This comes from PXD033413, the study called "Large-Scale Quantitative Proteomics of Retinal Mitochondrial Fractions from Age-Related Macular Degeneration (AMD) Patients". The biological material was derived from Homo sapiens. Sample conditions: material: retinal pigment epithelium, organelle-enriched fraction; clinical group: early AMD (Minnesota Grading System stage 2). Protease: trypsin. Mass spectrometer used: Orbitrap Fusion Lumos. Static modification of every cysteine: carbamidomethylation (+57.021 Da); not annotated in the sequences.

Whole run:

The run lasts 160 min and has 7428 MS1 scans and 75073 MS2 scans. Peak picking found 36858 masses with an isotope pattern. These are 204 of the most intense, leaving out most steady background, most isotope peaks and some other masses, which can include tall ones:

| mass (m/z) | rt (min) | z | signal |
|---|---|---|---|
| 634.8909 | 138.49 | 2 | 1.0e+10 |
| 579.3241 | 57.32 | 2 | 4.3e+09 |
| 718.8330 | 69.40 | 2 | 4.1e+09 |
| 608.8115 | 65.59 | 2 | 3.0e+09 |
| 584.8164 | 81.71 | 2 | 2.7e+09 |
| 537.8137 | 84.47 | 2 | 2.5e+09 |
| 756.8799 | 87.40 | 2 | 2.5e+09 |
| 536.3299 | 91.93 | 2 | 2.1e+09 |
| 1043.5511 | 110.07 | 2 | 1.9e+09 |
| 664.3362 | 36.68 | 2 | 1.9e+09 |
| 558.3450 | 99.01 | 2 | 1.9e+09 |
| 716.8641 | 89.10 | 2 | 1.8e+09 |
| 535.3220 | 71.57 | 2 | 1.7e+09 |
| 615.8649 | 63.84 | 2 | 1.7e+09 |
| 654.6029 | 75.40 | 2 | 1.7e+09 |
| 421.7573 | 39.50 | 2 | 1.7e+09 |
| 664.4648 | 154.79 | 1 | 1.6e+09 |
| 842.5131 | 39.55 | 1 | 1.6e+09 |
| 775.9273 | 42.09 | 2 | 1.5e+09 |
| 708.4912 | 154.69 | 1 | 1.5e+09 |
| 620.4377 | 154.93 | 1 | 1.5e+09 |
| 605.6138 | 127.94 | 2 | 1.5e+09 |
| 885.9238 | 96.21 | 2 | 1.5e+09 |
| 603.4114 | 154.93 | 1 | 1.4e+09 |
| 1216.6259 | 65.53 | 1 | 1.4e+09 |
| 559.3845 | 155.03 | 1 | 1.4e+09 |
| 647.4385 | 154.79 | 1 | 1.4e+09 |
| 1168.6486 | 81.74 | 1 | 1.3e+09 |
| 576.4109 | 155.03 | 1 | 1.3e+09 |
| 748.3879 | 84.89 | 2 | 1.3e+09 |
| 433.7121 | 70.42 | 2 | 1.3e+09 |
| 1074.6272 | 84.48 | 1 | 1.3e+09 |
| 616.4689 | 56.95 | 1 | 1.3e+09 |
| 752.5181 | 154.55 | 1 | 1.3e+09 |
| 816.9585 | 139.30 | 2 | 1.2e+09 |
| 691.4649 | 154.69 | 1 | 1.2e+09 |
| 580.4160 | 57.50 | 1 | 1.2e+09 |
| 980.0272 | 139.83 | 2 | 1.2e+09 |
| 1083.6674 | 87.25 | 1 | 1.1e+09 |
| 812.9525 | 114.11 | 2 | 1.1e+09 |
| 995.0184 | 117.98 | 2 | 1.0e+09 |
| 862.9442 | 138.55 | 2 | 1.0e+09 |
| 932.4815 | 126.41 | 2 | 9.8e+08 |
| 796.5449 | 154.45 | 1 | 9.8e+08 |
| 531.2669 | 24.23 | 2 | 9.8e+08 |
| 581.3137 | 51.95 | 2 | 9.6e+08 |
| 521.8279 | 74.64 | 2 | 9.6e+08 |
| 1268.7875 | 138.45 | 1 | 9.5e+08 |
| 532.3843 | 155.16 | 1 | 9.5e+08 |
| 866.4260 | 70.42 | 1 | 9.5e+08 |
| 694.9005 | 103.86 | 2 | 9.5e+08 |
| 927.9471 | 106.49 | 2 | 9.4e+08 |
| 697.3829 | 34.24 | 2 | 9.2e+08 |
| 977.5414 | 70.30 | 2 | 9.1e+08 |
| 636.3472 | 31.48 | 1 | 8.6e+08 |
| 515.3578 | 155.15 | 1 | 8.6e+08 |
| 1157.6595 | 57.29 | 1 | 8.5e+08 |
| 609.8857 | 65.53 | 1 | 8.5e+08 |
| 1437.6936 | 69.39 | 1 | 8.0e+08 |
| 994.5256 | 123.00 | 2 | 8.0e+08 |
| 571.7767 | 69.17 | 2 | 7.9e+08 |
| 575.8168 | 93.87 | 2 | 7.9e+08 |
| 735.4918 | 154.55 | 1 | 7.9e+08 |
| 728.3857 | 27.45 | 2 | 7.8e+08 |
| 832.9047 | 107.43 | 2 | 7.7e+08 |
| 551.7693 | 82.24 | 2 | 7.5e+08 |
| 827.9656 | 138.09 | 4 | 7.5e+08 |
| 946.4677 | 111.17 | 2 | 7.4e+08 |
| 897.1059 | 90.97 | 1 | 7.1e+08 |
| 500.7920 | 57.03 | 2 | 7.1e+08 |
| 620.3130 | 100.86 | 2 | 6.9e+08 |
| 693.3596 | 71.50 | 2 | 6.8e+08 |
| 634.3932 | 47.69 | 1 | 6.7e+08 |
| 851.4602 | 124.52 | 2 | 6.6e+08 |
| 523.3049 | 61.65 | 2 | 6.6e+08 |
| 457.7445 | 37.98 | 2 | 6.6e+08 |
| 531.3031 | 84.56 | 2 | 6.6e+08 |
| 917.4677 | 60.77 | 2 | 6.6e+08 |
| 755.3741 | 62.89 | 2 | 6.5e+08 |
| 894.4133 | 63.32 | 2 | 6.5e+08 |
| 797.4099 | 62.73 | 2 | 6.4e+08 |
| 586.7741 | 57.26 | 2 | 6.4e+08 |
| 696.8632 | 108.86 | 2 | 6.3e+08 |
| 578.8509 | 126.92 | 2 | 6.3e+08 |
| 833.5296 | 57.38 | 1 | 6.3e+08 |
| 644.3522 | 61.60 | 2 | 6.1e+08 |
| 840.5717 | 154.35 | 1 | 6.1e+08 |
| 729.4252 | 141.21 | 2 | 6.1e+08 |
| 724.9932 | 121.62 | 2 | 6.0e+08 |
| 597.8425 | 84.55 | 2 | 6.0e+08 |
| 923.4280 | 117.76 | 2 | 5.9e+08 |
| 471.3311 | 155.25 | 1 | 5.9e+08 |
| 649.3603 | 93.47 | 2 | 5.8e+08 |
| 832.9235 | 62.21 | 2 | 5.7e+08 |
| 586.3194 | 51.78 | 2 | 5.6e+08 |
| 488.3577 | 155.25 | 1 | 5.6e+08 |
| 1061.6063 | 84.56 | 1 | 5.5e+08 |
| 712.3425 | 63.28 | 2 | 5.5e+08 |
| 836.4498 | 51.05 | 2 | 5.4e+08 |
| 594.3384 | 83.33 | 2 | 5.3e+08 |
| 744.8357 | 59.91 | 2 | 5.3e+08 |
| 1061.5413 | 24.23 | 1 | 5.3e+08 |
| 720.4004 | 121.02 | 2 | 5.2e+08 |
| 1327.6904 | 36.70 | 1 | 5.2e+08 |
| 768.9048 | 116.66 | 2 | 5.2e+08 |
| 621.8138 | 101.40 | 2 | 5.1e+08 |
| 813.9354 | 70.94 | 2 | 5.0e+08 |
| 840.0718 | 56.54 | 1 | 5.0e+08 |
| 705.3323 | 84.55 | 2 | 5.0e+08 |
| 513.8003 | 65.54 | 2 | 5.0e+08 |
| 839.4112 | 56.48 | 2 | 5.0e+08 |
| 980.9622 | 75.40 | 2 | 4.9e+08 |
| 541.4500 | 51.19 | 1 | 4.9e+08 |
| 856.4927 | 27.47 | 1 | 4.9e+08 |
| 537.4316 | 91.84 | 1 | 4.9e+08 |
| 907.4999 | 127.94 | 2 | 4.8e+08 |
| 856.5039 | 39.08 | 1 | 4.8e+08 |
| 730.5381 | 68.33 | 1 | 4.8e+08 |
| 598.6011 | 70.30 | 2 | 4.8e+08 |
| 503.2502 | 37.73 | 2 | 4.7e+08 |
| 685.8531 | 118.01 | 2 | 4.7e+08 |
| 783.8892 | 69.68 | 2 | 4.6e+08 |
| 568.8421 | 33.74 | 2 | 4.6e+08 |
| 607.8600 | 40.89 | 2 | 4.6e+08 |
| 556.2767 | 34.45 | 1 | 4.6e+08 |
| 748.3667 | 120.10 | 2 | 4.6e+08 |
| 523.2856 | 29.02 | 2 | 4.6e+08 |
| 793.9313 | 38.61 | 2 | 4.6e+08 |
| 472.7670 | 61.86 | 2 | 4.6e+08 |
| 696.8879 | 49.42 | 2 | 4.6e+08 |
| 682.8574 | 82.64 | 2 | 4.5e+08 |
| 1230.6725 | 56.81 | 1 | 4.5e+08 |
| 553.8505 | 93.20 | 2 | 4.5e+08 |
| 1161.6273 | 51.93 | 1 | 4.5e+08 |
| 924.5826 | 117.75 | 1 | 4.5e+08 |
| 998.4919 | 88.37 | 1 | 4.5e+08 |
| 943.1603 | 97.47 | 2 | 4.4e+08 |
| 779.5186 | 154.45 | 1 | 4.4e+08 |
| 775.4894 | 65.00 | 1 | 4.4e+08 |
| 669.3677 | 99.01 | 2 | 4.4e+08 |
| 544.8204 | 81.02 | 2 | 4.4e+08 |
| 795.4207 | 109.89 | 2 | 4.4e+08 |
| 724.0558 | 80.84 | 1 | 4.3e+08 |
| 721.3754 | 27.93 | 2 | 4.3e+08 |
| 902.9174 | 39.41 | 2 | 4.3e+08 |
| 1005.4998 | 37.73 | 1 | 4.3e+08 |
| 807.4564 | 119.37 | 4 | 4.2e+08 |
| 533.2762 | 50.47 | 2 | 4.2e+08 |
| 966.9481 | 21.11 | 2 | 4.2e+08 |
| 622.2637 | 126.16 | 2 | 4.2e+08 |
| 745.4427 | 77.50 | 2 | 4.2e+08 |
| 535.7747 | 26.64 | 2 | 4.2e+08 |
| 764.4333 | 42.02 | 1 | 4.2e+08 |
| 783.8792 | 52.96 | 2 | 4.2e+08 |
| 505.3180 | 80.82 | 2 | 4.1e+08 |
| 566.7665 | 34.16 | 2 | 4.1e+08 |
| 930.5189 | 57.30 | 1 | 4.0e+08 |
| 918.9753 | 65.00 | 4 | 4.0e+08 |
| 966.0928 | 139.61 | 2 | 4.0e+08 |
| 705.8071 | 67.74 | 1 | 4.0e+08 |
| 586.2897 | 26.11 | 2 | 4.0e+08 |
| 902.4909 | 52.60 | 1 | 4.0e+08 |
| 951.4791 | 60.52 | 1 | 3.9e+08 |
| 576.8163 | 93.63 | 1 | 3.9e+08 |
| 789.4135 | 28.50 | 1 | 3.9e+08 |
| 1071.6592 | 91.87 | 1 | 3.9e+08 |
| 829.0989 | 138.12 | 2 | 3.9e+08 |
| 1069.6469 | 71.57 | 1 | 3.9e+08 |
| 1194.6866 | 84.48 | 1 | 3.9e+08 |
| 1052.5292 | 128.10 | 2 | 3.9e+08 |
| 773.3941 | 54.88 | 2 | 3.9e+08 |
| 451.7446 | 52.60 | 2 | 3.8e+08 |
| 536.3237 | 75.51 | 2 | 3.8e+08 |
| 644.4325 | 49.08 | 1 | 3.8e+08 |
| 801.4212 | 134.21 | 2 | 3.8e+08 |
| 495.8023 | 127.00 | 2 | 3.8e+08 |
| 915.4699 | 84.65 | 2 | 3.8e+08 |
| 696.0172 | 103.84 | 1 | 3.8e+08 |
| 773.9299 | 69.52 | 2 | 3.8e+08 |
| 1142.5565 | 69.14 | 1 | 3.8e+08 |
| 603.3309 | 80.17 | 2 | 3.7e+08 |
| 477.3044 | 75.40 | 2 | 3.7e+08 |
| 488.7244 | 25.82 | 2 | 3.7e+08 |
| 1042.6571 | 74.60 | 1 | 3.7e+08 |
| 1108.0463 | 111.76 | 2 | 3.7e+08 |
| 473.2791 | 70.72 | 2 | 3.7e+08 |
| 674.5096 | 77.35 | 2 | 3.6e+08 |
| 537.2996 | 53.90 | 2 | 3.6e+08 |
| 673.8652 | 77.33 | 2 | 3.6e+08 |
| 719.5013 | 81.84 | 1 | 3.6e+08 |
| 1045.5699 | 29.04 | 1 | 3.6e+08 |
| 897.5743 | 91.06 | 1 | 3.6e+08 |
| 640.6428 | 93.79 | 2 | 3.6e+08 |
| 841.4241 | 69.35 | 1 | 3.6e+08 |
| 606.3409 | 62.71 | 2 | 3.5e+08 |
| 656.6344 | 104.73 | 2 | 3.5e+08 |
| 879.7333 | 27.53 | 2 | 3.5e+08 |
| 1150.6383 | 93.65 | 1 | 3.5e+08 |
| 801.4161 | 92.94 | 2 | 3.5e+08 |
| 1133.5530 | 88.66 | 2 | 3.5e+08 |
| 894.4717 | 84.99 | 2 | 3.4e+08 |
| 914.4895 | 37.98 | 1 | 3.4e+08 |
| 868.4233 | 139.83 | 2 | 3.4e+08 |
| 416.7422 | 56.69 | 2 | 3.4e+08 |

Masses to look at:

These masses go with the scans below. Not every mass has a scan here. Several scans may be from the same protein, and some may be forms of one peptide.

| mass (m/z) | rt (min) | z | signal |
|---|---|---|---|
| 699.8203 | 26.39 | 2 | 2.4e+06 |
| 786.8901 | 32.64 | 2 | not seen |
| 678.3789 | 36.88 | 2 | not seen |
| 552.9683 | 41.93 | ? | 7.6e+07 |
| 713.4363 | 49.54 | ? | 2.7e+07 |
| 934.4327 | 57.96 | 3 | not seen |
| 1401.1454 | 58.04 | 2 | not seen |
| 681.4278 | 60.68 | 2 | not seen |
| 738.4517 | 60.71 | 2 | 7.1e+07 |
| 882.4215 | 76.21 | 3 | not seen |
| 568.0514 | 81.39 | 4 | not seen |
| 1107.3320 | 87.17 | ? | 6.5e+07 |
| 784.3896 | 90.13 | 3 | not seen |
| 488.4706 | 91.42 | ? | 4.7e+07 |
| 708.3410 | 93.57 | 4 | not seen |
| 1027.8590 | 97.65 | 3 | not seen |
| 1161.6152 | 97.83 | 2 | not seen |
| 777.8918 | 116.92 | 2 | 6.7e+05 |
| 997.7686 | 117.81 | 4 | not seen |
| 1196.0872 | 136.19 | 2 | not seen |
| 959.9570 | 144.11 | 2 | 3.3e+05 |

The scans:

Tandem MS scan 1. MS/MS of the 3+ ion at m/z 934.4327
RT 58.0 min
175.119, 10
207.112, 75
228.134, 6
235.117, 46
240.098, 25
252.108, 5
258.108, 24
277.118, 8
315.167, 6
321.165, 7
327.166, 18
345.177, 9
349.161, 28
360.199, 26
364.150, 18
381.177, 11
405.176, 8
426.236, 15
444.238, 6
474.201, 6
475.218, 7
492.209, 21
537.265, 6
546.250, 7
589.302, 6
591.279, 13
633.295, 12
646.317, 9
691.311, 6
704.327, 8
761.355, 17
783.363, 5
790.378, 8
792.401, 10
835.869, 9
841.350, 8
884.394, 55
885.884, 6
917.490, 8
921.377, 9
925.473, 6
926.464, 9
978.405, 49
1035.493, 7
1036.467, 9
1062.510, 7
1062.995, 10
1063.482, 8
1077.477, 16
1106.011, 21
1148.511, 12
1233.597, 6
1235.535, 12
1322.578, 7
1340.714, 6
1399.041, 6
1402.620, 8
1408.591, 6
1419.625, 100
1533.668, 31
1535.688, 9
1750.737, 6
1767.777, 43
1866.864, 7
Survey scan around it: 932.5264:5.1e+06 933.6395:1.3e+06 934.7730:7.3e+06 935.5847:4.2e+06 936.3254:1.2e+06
Peak labels:
ion	m/z
y(1)	175.119
y(3)	360.199
y(6)	633.295
y(7)	704.327
y(8)	761.355
y(8)++	381.177
y(9)	921.377
y(10)	978.405
y(11)	1077.477
y(12)	1148.511
y(13)	1235.535
y(14)	1322.578
y(15)	1419.625
y(16)	1533.668
y(17)++	835.869
y(18)	1767.777
y(18)++	884.394
y(19)	1866.864
y(22)++	1062.510
y(23)++	1106.011
b(3)	364.150
b(4)	492.209
b(5)	591.279
y(15)-NH3	1402.620
y(18)-NH3	1750.737
b(4)-H2O	474.201
a(2)	207.112
int QV	228.134
int PH	235.117
int EQ-H2O	240.098
int HN	252.108
int EQ	258.108
int FE	277.118
int QVS	315.167
int SGVT	345.177
int PHN	349.161
int FEQ	405.176
Candidates:
  SFEQVSGVTVPHNPSSAVGCGAGTDANR	very high, 99%
From: Hyccin (HYCC1, Q9BYI3)

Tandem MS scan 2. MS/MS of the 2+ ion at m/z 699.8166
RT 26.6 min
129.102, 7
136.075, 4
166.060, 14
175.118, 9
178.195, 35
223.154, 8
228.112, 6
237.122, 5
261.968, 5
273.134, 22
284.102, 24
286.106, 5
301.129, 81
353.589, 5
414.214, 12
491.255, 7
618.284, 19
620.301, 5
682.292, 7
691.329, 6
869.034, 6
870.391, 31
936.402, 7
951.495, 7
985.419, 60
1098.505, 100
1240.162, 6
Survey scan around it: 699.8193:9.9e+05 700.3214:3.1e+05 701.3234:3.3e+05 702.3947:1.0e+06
Peak labels:
ion	m/z
y(1)	175.118
y(4)	491.255
y(5)	620.301
y(7)	870.391
y(8)	985.419
y(9)	1098.505
y(10)++	618.284
b(2)	301.129
b(3)	414.214
a(2)	273.134
imm Y	136.075
Candidates:
  YHLDSYEQSTR	very high, 99%
From: ATP-binding cassette sub-family C member 9 (ABCC9, O60706)

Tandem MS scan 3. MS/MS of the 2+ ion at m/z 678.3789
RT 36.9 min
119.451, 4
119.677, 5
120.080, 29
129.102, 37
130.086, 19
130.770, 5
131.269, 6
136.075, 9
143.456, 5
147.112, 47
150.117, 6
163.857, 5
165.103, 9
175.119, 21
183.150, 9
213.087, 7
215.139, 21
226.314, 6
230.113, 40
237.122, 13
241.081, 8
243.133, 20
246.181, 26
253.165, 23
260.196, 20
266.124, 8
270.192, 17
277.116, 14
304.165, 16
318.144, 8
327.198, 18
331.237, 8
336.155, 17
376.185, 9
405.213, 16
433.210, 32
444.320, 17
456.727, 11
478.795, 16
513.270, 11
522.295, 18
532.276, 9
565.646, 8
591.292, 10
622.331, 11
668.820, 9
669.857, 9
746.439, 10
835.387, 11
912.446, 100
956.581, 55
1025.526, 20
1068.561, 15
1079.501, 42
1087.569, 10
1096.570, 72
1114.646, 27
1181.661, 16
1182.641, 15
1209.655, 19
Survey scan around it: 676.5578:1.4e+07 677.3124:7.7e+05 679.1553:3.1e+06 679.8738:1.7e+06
Peak labels:
ion	m/z
y(1)	147.112
y(2)	260.196
y(3)	331.237
y(4)	444.320
b(2)	270.192
b(8)	912.446
b(8)++	456.727
b(9)	1025.526
b(9)++	513.270
b(10)	1096.570
b(11)	1209.655
y(1)-H2O	129.102
y(1)-NH3	130.086
y(10)-H2O	1068.561
b(2)-NH3	253.165
a(11)	1181.661
Candidates:
  LRPAETEDIAIK	high, 90%
From: ATP-binding cassette sub-family C member 9 (ABCC9, O60706)

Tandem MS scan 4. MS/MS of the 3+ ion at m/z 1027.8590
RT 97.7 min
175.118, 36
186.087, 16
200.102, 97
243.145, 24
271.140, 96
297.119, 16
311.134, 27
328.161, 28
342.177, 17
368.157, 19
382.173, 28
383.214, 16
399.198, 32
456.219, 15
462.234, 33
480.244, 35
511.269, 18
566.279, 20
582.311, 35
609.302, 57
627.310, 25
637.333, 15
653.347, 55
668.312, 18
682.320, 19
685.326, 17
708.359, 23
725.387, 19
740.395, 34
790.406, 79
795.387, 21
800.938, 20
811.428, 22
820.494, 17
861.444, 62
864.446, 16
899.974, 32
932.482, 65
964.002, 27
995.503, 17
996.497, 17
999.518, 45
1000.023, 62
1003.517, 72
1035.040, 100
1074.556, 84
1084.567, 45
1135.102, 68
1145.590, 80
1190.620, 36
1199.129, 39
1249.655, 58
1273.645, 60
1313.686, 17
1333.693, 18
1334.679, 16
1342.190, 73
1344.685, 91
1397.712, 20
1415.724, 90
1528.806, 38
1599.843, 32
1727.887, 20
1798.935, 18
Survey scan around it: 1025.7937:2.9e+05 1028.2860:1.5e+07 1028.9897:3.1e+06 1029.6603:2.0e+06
Peak labels:
ion	m/z
y(1)	175.118
y(3)	383.214
y(4)	511.269
y(5)	582.311
y(6)	653.347
y(7)	790.406
y(8)	861.444
y(9)	932.482
y(10)	1003.517
y(11)	1074.556
y(12)	1145.590
y(13)	1273.645
y(13)++	637.333
y(14)	1344.685
y(15)	1415.724
y(15)++	708.359
y(16)	1528.806
y(17)	1599.843
y(18)	1727.887
y(18)++	864.446
y(19)	1798.935
y(19)++	899.974
y(20)++	964.002
y(21)++	999.518
y(22)++	1035.040
y(23)++	1084.567
y(24)++	1135.102
y(25)++	1199.129
y(26)++	1249.655
y(27)++	1313.686
y(28)++	1342.190
b(3)	200.102
b(4)	271.140
b(5)	399.198
b(6)	456.219
b(8)	685.326
y(25)-NH3++	1190.620
y(29)-NH3++	1397.712
b(5)-NH3	382.173
a(4)	243.145
int QG	186.087
int QAQ	328.161
int AAAQ	342.177
y(21)++ isotope	1000.023
Candidates:
  GAAAQGQTQTVAAQAQALAAQAAAAAHAAQAHR	very high, 99%
From: Phosphatidylinositol 4-kinase type 2-alpha (PI4K2A, Q9BTU6)

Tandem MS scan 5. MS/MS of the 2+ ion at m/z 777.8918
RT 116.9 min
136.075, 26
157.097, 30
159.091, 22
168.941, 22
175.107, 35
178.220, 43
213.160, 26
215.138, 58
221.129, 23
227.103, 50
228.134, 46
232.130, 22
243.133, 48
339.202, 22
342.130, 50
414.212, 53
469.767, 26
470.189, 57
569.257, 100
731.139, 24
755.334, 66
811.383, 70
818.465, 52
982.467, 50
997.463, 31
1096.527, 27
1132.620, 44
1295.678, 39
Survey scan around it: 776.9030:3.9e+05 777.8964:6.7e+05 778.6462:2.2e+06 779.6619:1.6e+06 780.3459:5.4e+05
Peak labels:
ion	m/z
y(2)	175.107
y(3)	232.130
b(2)	243.133
b(7)	811.383
b(8)	997.463
b(9)	1096.527
y(2)-H2O	157.097
a(2)	215.138
int PED	342.130
int QVW	414.212
int PEDQ	470.189
int PEDQV	569.257
int PEDQVW	755.334
imm W	159.091
Candidates:
  LEPEDQVWVQVGVG	high, 90%
From: Complement C1q tumor necrosis factor-related protein 5 (C1QTNF5, Q9BXJ0)

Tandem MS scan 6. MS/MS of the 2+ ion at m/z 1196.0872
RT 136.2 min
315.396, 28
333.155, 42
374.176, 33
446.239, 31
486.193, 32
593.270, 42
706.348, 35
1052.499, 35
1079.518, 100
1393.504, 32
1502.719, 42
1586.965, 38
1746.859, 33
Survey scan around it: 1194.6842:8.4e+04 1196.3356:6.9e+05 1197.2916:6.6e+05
Peak labels:
ion	m/z
y(5)	593.270
y(6)	706.348
y(9)	1079.518
y(12)	1502.719
b(3)	333.155
b(4)	446.239
b(9)	1052.499
Candidates:
  ANFIEADKYFLPFELACQSK	high, 90%
From: Brefeldin A-inhibited guanine nucleotide-exchange protein 2 (ARFGEF2, Q9Y6D5)

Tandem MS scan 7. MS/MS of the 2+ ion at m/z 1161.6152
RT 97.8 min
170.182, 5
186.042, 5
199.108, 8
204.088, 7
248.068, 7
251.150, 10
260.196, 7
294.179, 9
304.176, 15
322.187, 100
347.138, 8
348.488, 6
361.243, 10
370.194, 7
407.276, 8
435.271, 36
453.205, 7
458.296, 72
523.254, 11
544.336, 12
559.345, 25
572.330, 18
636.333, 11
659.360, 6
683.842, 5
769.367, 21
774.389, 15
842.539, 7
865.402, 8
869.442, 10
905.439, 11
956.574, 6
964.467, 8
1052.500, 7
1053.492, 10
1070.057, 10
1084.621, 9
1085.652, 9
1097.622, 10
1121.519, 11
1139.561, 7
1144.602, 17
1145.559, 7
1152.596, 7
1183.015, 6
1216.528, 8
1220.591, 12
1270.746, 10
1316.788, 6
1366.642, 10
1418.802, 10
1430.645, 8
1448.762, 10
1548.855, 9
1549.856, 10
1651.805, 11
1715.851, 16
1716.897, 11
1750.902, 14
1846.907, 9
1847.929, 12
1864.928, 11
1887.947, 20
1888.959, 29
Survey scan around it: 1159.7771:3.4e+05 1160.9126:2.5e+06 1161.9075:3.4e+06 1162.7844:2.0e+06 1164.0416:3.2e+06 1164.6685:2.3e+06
Peak labels:
ion	m/z
y(2)	260.196
y(3)	361.243
y(4)	458.296
y(5)	559.345
y(8)	842.539
y(9)	956.574
y(10)	1084.621
y(12)	1270.746
y(14)	1548.855
y(16)	1750.902
y(17)	1887.947
b(3)	322.187
b(4)	435.271
b(5)	572.330
b(6)	659.360
b(7)	774.389
b(8)	905.439
b(9)	1052.500
b(12)	1366.642
b(12)++	683.842
b(14)++	769.367
b(17)	1864.928
b(3)-H2O	304.176
b(10)-H2O	1121.519
b(11)-H2O	1220.591
b(17)-H2O	1846.907
b(17)-NH3	1847.929
a(4)	407.276
a(5)	544.336
prec-H2O++	1152.596
int TP	199.108
int IH	251.150
int IHSD	453.205
y(14) isotope	1549.856
y(17) isotope	1888.959
Candidates:
  AIHIHSDMFSVQNGLLTPTLK	very high, 99%
From: Long-chain-fatty-acid--CoA ligase 6 (ACSL6, Q9UKU0)

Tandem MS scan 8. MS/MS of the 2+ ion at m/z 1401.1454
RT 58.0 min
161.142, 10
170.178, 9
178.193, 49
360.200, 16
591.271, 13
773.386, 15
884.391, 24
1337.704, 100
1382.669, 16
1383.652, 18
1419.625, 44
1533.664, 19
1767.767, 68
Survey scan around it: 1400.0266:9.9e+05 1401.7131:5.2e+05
Same neutral mass as scan 1, at another charge and at about the same time. Recurring here: that scan's b(5), y(3), y(15), y(16), y(18) and y(18)++.
Peak labels:
ion	m/z
y(3)	360.200
y(15)	1419.625
y(16)	1533.664
y(18)	1767.767
y(18)++	884.391
b(5)	591.271
b(13)	1382.669
Candidates:
  SFEQVSGVTVPHNPSSAVGCGAGTDANR	low, 60%
From: Hyccin (HYCC1, Q9BYI3), if the peptide is right

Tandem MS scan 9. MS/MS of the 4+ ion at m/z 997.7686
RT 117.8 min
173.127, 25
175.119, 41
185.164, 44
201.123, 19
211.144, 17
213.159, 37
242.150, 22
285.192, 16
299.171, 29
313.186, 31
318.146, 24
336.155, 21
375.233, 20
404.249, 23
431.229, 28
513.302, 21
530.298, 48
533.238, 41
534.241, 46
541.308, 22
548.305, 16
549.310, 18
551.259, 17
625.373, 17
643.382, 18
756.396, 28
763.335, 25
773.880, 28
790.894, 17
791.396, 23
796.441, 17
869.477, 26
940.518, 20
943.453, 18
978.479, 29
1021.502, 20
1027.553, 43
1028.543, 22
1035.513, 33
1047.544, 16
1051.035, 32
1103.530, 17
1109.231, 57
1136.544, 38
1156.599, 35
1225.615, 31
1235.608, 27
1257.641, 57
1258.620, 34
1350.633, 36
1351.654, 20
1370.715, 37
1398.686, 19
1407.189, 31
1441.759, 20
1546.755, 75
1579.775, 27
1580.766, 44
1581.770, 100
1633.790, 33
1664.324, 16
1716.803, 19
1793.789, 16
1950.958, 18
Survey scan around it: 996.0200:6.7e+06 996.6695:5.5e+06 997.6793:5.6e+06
Peak labels:
ion	m/z
y(4)	404.249
y(5)	541.308
y(7)	756.396
y(8)	869.477
y(9)	940.518
y(10)	1027.553
y(11)	1156.599
y(12)	1257.641
y(13)	1370.715
y(14)	1441.759
y(21)++	1051.035
y(27)++	1407.189
y(32)+++	1109.231
y(36)+++	1258.620
b(2)	213.159
b(5)	548.305
y(27)-NH3++	1398.686
b(5)-H2O	530.298
b(6)-H2O	643.382
a(2)	185.164
int SKP	313.186
int SFT-H2O	318.146
int SFT	336.155
int PSLSK	513.302
b(5) isotope	549.310
Candidates:
  VLSFTIPSLSKPSVYHEPSSIGSMALTESALSQHGLSK picked at isotope +2	high, 90%
From: Hyccin (HYCC1, Q9BYI3)

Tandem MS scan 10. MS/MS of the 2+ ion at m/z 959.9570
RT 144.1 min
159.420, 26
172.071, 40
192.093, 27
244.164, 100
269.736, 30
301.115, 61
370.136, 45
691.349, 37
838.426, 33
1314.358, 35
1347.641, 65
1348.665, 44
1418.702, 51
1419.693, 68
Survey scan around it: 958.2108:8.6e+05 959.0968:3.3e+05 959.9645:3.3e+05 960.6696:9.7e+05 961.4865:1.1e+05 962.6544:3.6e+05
Peak labels:
ion	m/z
y(2)	244.164
y(6)	691.349
y(7)	838.426
y(11)	1347.641
y(12)	1418.702
b(2)	172.071
b(3)	301.115
b(4)-H2O	370.136
Candidates:
  NGESIASFFQFFGGWPK	high, 90%
From: Complement C1q tumor necrosis factor-related protein 5 (C1QTNF5, Q9BXJ0)

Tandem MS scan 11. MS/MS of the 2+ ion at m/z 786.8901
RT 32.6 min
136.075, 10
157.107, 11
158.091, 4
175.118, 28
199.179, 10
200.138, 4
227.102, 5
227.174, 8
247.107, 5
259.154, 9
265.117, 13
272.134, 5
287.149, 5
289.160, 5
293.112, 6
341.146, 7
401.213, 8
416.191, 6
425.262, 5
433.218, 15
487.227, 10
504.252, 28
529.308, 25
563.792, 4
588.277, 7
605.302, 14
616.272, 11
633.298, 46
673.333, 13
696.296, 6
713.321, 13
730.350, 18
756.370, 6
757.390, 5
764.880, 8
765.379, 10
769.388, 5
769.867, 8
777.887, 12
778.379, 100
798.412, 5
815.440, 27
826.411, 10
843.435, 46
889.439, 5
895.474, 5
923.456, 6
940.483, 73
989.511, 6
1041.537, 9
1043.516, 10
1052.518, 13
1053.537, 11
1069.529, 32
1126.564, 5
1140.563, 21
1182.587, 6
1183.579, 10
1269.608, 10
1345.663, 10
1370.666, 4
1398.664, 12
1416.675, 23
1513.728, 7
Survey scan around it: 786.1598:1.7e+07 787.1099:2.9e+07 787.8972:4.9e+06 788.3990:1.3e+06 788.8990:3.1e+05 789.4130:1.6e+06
Peak labels:
ion	m/z
y(1)	175.118
y(2)	289.160
y(10)	1140.563
y(11)	1269.608
y(12)	1416.675
b(3)	433.218
b(4)	504.252
b(5)	633.298
b(6)	730.350
b(7)	843.435
b(8)	940.483
b(9)	1069.529
b(10)	1183.579
b(12)	1398.664
y(1)-H2O	157.107
y(1)-NH3	158.091
y(2)-NH3	272.134
b(2)-NH3	287.149
b(3)-NH3	416.191
b(4)-NH3	487.227
b(5)-NH3	616.272
b(6)-NH3	713.321
b(7)-NH3	826.411
b(8)-NH3	923.456
a(5)	605.302
a(7)	815.440
a(9)	1041.537
a(12)	1370.666
prec-H2O++	777.887
prec-NH3++	778.379
int EP	227.102
int PEN	341.146
Candidates:
  RFEAEPLPENTNR	very high, 99%
From: Phosphatidylinositol 4-kinase type 2-alpha (PI4K2A, Q9BTU6)

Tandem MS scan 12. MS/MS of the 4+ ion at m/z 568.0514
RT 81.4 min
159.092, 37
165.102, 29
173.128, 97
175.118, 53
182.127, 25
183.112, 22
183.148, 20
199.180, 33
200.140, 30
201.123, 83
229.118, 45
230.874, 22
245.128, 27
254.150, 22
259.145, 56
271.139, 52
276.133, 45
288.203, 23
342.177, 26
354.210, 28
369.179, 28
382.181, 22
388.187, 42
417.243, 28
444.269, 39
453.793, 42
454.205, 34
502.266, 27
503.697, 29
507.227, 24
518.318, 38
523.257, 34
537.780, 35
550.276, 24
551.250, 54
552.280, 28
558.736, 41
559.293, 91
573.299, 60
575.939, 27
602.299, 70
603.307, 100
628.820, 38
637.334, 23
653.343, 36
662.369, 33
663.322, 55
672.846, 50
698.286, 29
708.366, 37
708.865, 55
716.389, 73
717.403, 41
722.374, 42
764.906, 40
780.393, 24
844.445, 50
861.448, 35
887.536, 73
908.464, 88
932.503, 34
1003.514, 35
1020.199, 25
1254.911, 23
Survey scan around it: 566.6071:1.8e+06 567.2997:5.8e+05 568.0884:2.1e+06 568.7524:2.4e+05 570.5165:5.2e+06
Compared with scan 4, the neutral mass is about 812.38 Da lighter. The peaks in common include that scan's y(1), y(6), y(8), y(10), y(13)++ and y(15)++.
Peak labels:
ion	m/z
y(1)	175.118
y(6)	653.343
y(8)	861.448
y(10)	1003.514
y(10)++	502.266
y(11)++	537.780
y(12)++	573.299
y(13)++	637.334
y(14)++	672.846
y(15)++	708.366
y(16)++	764.906
b(2)	201.123
b(19)++	844.445
y(13)-NH3++	628.820
b(2)-H2O	183.112
b(3)-H2O	254.150
a(2)	173.128
int AAQ	271.139
int AAQA	342.177
y(15)++ isotope	708.865
Candidates:
  TVAAQAQALAAQAAAAAHAAQAHR	very high, 99%
From: Phosphatidylinositol 4-kinase type 2-alpha (PI4K2A, Q9BTU6)

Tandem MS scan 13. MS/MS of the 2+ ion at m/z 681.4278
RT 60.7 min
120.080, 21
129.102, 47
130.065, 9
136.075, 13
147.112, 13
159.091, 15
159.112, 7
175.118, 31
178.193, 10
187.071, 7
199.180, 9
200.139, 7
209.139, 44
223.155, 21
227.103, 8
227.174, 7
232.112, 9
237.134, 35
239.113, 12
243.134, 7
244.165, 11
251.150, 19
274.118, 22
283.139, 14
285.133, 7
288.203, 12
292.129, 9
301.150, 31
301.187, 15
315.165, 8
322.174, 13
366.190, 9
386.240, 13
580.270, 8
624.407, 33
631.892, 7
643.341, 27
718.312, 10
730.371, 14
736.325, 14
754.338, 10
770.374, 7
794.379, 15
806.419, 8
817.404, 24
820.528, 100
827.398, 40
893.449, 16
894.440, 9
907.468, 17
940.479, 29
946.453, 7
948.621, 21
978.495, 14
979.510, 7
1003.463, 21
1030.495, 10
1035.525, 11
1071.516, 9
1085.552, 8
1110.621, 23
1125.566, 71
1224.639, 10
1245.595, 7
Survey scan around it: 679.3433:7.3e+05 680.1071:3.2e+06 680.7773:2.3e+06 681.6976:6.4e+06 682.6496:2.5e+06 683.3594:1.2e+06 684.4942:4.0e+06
Peak labels:
ion	m/z
y(1)	147.112
y(2)	244.165
y(3)	301.187
y(6)	624.407
y(8)	820.528
y(9)	948.621
y(12)++	631.892
b(3)	301.150
y(1)-H2O	129.102
b(3)-H2O	283.139
a(2)	159.112
int SNL	315.165
Candidates:
  VSNLKPVPLIGPK	very high, 99%
From: Saccharopine dehydrogenase-like oxidoreductase (SCCPDH, Q8NBX0)

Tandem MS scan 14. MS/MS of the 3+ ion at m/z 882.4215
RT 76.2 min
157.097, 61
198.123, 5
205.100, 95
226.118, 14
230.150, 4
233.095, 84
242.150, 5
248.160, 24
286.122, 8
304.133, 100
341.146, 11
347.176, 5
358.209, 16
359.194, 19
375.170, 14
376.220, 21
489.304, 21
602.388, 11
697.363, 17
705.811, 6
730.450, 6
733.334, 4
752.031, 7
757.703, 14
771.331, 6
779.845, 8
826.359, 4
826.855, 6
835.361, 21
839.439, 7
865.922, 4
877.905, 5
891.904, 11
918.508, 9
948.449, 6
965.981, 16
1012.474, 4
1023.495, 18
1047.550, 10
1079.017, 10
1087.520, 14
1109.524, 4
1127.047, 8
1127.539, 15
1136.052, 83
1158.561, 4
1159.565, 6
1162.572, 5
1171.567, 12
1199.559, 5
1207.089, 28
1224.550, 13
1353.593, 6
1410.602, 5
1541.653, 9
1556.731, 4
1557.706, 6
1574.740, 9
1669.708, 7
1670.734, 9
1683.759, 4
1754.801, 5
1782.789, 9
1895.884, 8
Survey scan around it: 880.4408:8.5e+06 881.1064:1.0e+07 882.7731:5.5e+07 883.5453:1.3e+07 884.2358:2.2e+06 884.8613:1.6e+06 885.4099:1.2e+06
Peak labels:
ion	m/z
y(2)	248.160
y(3)	376.220
y(4)	489.304
y(5)	602.388
y(6)	730.450
y(8)	918.508
y(9)	1047.550
y(10)	1162.572
y(14)	1574.740
y(15)++	865.922
y(17)++	965.981
y(18)++	1023.495
y(19)++	1087.520
y(20)++	1136.052
y(21)++	1171.567
y(22)++	1207.089
b(2)	233.095
b(3)	304.133
b(4)	375.170
b(22)++	1199.559
y(2)-H2O	230.150
y(3)-H2O	358.209
y(3)-NH3	359.194
y(14)-H2O	1556.731
y(14)-NH3	1557.706
y(19)-NH3++	1079.017
y(20)-H2O++	1127.047
y(20)-NH3++	1127.539
b(3)-H2O	286.122
a(2)	205.100
a(4)	347.176
int PQ-CO	198.123
int PQ	226.118
int QL	242.150
int PQD	341.146
int PQDSLR	697.363
Candidates:
  TMAAPQDSLRPGEEDEGMQLLQTK	very high, 99%
From: Receptor for retinol uptake STRA6 (STRA6, Q9BX79)

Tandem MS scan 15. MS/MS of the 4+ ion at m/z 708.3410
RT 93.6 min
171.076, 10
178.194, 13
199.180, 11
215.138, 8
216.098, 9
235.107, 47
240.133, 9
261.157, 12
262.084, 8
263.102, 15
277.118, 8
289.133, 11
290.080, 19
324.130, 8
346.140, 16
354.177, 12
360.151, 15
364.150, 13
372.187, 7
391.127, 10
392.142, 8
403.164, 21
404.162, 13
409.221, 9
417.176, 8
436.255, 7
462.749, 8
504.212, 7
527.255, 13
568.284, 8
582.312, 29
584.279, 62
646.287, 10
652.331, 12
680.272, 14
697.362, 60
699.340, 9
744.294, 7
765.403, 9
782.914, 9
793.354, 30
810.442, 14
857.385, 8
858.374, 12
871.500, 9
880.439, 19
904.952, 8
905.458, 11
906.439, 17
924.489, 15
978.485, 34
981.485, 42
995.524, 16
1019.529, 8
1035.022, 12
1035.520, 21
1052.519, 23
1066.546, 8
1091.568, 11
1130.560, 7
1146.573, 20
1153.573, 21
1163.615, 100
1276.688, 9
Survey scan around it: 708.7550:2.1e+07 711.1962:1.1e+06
Peak labels:
ion	m/z
y(2)	261.157
y(4)	527.255
y(5)	584.279
y(6)	697.362
y(7)	810.442
y(8)	924.489
y(8)++	462.749
y(9)	995.524
y(11)	1163.615
y(11)++	582.312
y(12)	1276.688
y(14)++	782.914
y(16)++	904.952
y(17)++	978.485
y(18)++	1035.022
y(19)++	1091.568
b(4)	360.151
y(3)-H2O	372.187
b(7)-H2O	744.294
b(8)-H2O	857.385
b(8)-NH3	858.374
int NT	216.098
int PAA	240.133
int TC	262.084
int FE	277.118
int CK	289.133
int CE	290.080
int GHE	324.130
int PAAN	354.177
int TCE	391.127
int FED	392.142
int CEL	403.164
int DCK	404.162
int TCEL	504.212
y(16)++ isotope	905.458
y(18)++ isotope	1035.520
Candidates:
  GSNTCELIFEDCKIPAANILGHENK	very high, 99%
From: Isovaleryl-CoA dehydrogenase, mitochondrial (IVD, P26440)

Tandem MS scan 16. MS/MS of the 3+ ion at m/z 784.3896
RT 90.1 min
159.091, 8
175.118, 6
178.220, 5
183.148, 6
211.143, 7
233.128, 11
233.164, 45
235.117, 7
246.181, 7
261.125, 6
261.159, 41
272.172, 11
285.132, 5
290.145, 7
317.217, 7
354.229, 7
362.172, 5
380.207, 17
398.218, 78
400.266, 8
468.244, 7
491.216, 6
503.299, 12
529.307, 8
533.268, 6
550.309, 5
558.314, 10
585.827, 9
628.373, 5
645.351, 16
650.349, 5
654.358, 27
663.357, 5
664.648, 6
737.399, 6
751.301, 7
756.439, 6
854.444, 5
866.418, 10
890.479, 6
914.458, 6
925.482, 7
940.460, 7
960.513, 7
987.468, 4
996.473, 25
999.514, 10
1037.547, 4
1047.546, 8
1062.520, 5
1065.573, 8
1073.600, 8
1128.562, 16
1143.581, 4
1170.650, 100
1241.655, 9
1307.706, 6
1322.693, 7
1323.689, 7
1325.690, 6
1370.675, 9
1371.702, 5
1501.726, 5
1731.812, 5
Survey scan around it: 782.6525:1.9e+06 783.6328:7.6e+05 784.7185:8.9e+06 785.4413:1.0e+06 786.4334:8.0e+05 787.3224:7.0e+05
Peak labels:
ion	m/z
y(1)	175.118
y(2)	272.172
y(3)	400.266
y(4)	529.307
y(5)	628.373
y(6)	756.439
y(8)	999.514
y(9)	1128.562
y(10)	1241.655
y(11)	1370.675
y(12)	1501.726
y(14)	1731.812
y(14)++	866.418
y(16)++	996.473
y(16)+++	664.648
b(2)	261.159
y(16)-H2O++	987.468
a(2)	233.164
int PYT	362.172
Candidates:
  LFVPYTEMEIENEQVEKPR	very high, 99%
From: Rab proteins geranylgeranyltransferase component A 1 (CHM, P24386)
Likely also present: LFHPLEQSIWAVK (2+, m/z 784.43): y(2) 246.181, y(3) 317.217, b(3) 398.218, y(4) 503.299, b(6) 737.399, y(8) 960.513, b(9) 1065.573, y(9) 1073.600, y(10) 1170.650, y(11) 1307.706, b(11) 1322.693

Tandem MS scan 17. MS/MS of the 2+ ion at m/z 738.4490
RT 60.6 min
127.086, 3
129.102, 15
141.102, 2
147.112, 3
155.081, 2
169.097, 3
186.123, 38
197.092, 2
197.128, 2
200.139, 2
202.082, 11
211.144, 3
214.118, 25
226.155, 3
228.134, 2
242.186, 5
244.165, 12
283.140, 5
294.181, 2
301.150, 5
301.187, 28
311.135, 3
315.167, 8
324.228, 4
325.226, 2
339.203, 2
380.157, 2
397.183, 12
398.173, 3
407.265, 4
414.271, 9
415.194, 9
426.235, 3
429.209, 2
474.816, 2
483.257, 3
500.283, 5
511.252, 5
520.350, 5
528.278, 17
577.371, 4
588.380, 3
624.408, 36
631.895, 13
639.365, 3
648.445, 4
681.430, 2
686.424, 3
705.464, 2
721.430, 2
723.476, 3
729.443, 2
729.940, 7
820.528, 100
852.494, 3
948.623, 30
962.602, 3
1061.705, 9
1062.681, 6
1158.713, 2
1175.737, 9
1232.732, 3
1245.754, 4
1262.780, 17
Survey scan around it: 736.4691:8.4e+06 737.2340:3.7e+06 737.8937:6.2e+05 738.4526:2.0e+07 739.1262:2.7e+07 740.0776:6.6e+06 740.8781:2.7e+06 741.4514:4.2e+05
Relative to scan 13, the neutral mass is about 114.04 Da heavier. The peaks in common include scan 13's y(1), y(2), y(3), y(6), y(8), y(9) and y(12)++. Moved by the same mass: that scan's b(3) to 415.194 (b(4) here).
Peak labels:
ion	m/z
y(1)	147.112
y(2)	244.165
y(3)	301.187
y(4)	414.271
y(6)	624.408
y(7)	723.476
y(8)	820.528
y(9)	948.623
y(9)++	474.816
y(10)	1061.705
y(11)++	588.380
y(12)	1262.780
y(12)++	631.895
y(13)++	681.430
b(2)	214.118
b(3)	301.150
b(4)	415.194
b(5)	528.278
b(8)	852.494
b(12)	1232.732
y(1)-H2O	129.102
y(2)-H2O	226.155
y(12)-NH3	1245.754
b(2)-NH3	197.092
b(3)-H2O	283.140
b(4)-H2O	397.183
b(5)-NH3	511.252
a(2)	186.123
a(5)	500.283
prec-H2O++	729.443
prec-NH3++	729.940
int GP-CO	127.086
int GP	155.081
int PV	197.128
int NL-CO	200.139
int SN	202.082
int PL	211.144
int NL	228.134
int LK	242.186
int PVP	294.181
int SNL	315.167
int PLI	324.228
int KPV	325.226
int PVPL	407.265
int PVPLI	520.350
int PVPLIG	577.371
Candidates:
  NVSNLKPVPLIGPK	very high, 99%
From: Saccharopine dehydrogenase-like oxidoreductase (SCCPDH, Q8NBX0)

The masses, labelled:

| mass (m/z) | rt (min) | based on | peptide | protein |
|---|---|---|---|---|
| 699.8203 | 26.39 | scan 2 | YHLDSYEQSTR | ABCC9 |
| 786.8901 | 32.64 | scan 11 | RFEAEPLPENTNR | PI4K2A |
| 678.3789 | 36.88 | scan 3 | LRPAETEDIAIK | ABCC9 |
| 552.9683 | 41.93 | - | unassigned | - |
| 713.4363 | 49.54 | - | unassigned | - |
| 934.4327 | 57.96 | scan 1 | SFEQVSGVTVPHNPSSAVGCGAGTDANR | HYCC1 |
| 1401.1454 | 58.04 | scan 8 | SFEQVSGVTVPHNPSSAVGCGAGTDANR (uncertain) | HYCC1, if the peptide is right |
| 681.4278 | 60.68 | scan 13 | VSNLKPVPLIGPK | SCCPDH |
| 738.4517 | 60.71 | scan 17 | NVSNLKPVPLIGPK | SCCPDH |
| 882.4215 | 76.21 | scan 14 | TMAAPQDSLRPGEEDEGMQLLQTK | STRA6 |
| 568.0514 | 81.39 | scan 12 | TVAAQAQALAAQAAAAAHAAQAHR | PI4K2A |
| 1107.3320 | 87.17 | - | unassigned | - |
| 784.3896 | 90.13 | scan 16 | LFVPYTEMEIENEQVEKPR | CHM |
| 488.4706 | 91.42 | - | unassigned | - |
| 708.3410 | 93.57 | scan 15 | GSNTCELIFEDCKIPAANILGHENK | IVD |
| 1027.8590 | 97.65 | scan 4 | GAAAQGQTQTVAAQAQALAAQAAAAAHAAQAHR | PI4K2A |
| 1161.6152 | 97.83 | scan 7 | AIHIHSDMFSVQNGLLTPTLK | ACSL6 |
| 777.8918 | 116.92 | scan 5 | LEPEDQVWVQVGVG | C1QTNF5 |
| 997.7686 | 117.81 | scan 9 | VLSFTIPSLSKPSVYHEPSSIGSMALTESALSQHGLSK picked at isotope +2 | HYCC1 |
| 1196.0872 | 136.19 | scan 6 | ANFIEADKYFLPFELACQSK | ARFGEF2 |
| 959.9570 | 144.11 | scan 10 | NGESIASFFQFFGGWPK | C1QTNF5 |

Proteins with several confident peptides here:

- Scans 1 and 9: 2 peptides of Hyccin (HYCC1, Q9BYI3). These scans cover residues 122-159 and 453-480 of its 521 residues. Scan 8 may belong here too.
- Scans 2 and 3: 2 peptides of ATP-binding cassette sub-family C member 9 (ABCC9, O60706). These scans cover residues 650-660 and 662-673 of its 1549 residues.
- Scans 4, 11 and 12: 3 peptides of Phosphatidylinositol 4-kinase type 2-alpha (PI4K2A, Q9BTU6). These scans cover residues 67-99 and 276-288 of its 479 residues.
- Scans 5 and 10: 2 peptides of Complement C1q tumor necrosis factor-related protein 5 (C1QTNF5, Q9BXJ0). These scans cover residues 171-187 and 199-212 of its 243 residues.
- Scans 13 and 17: 2 peptides of Saccharopine dehydrogenase-like oxidoreductase (SCCPDH, Q8NBX0). These scans cover residues 215-228 of its 429 residues.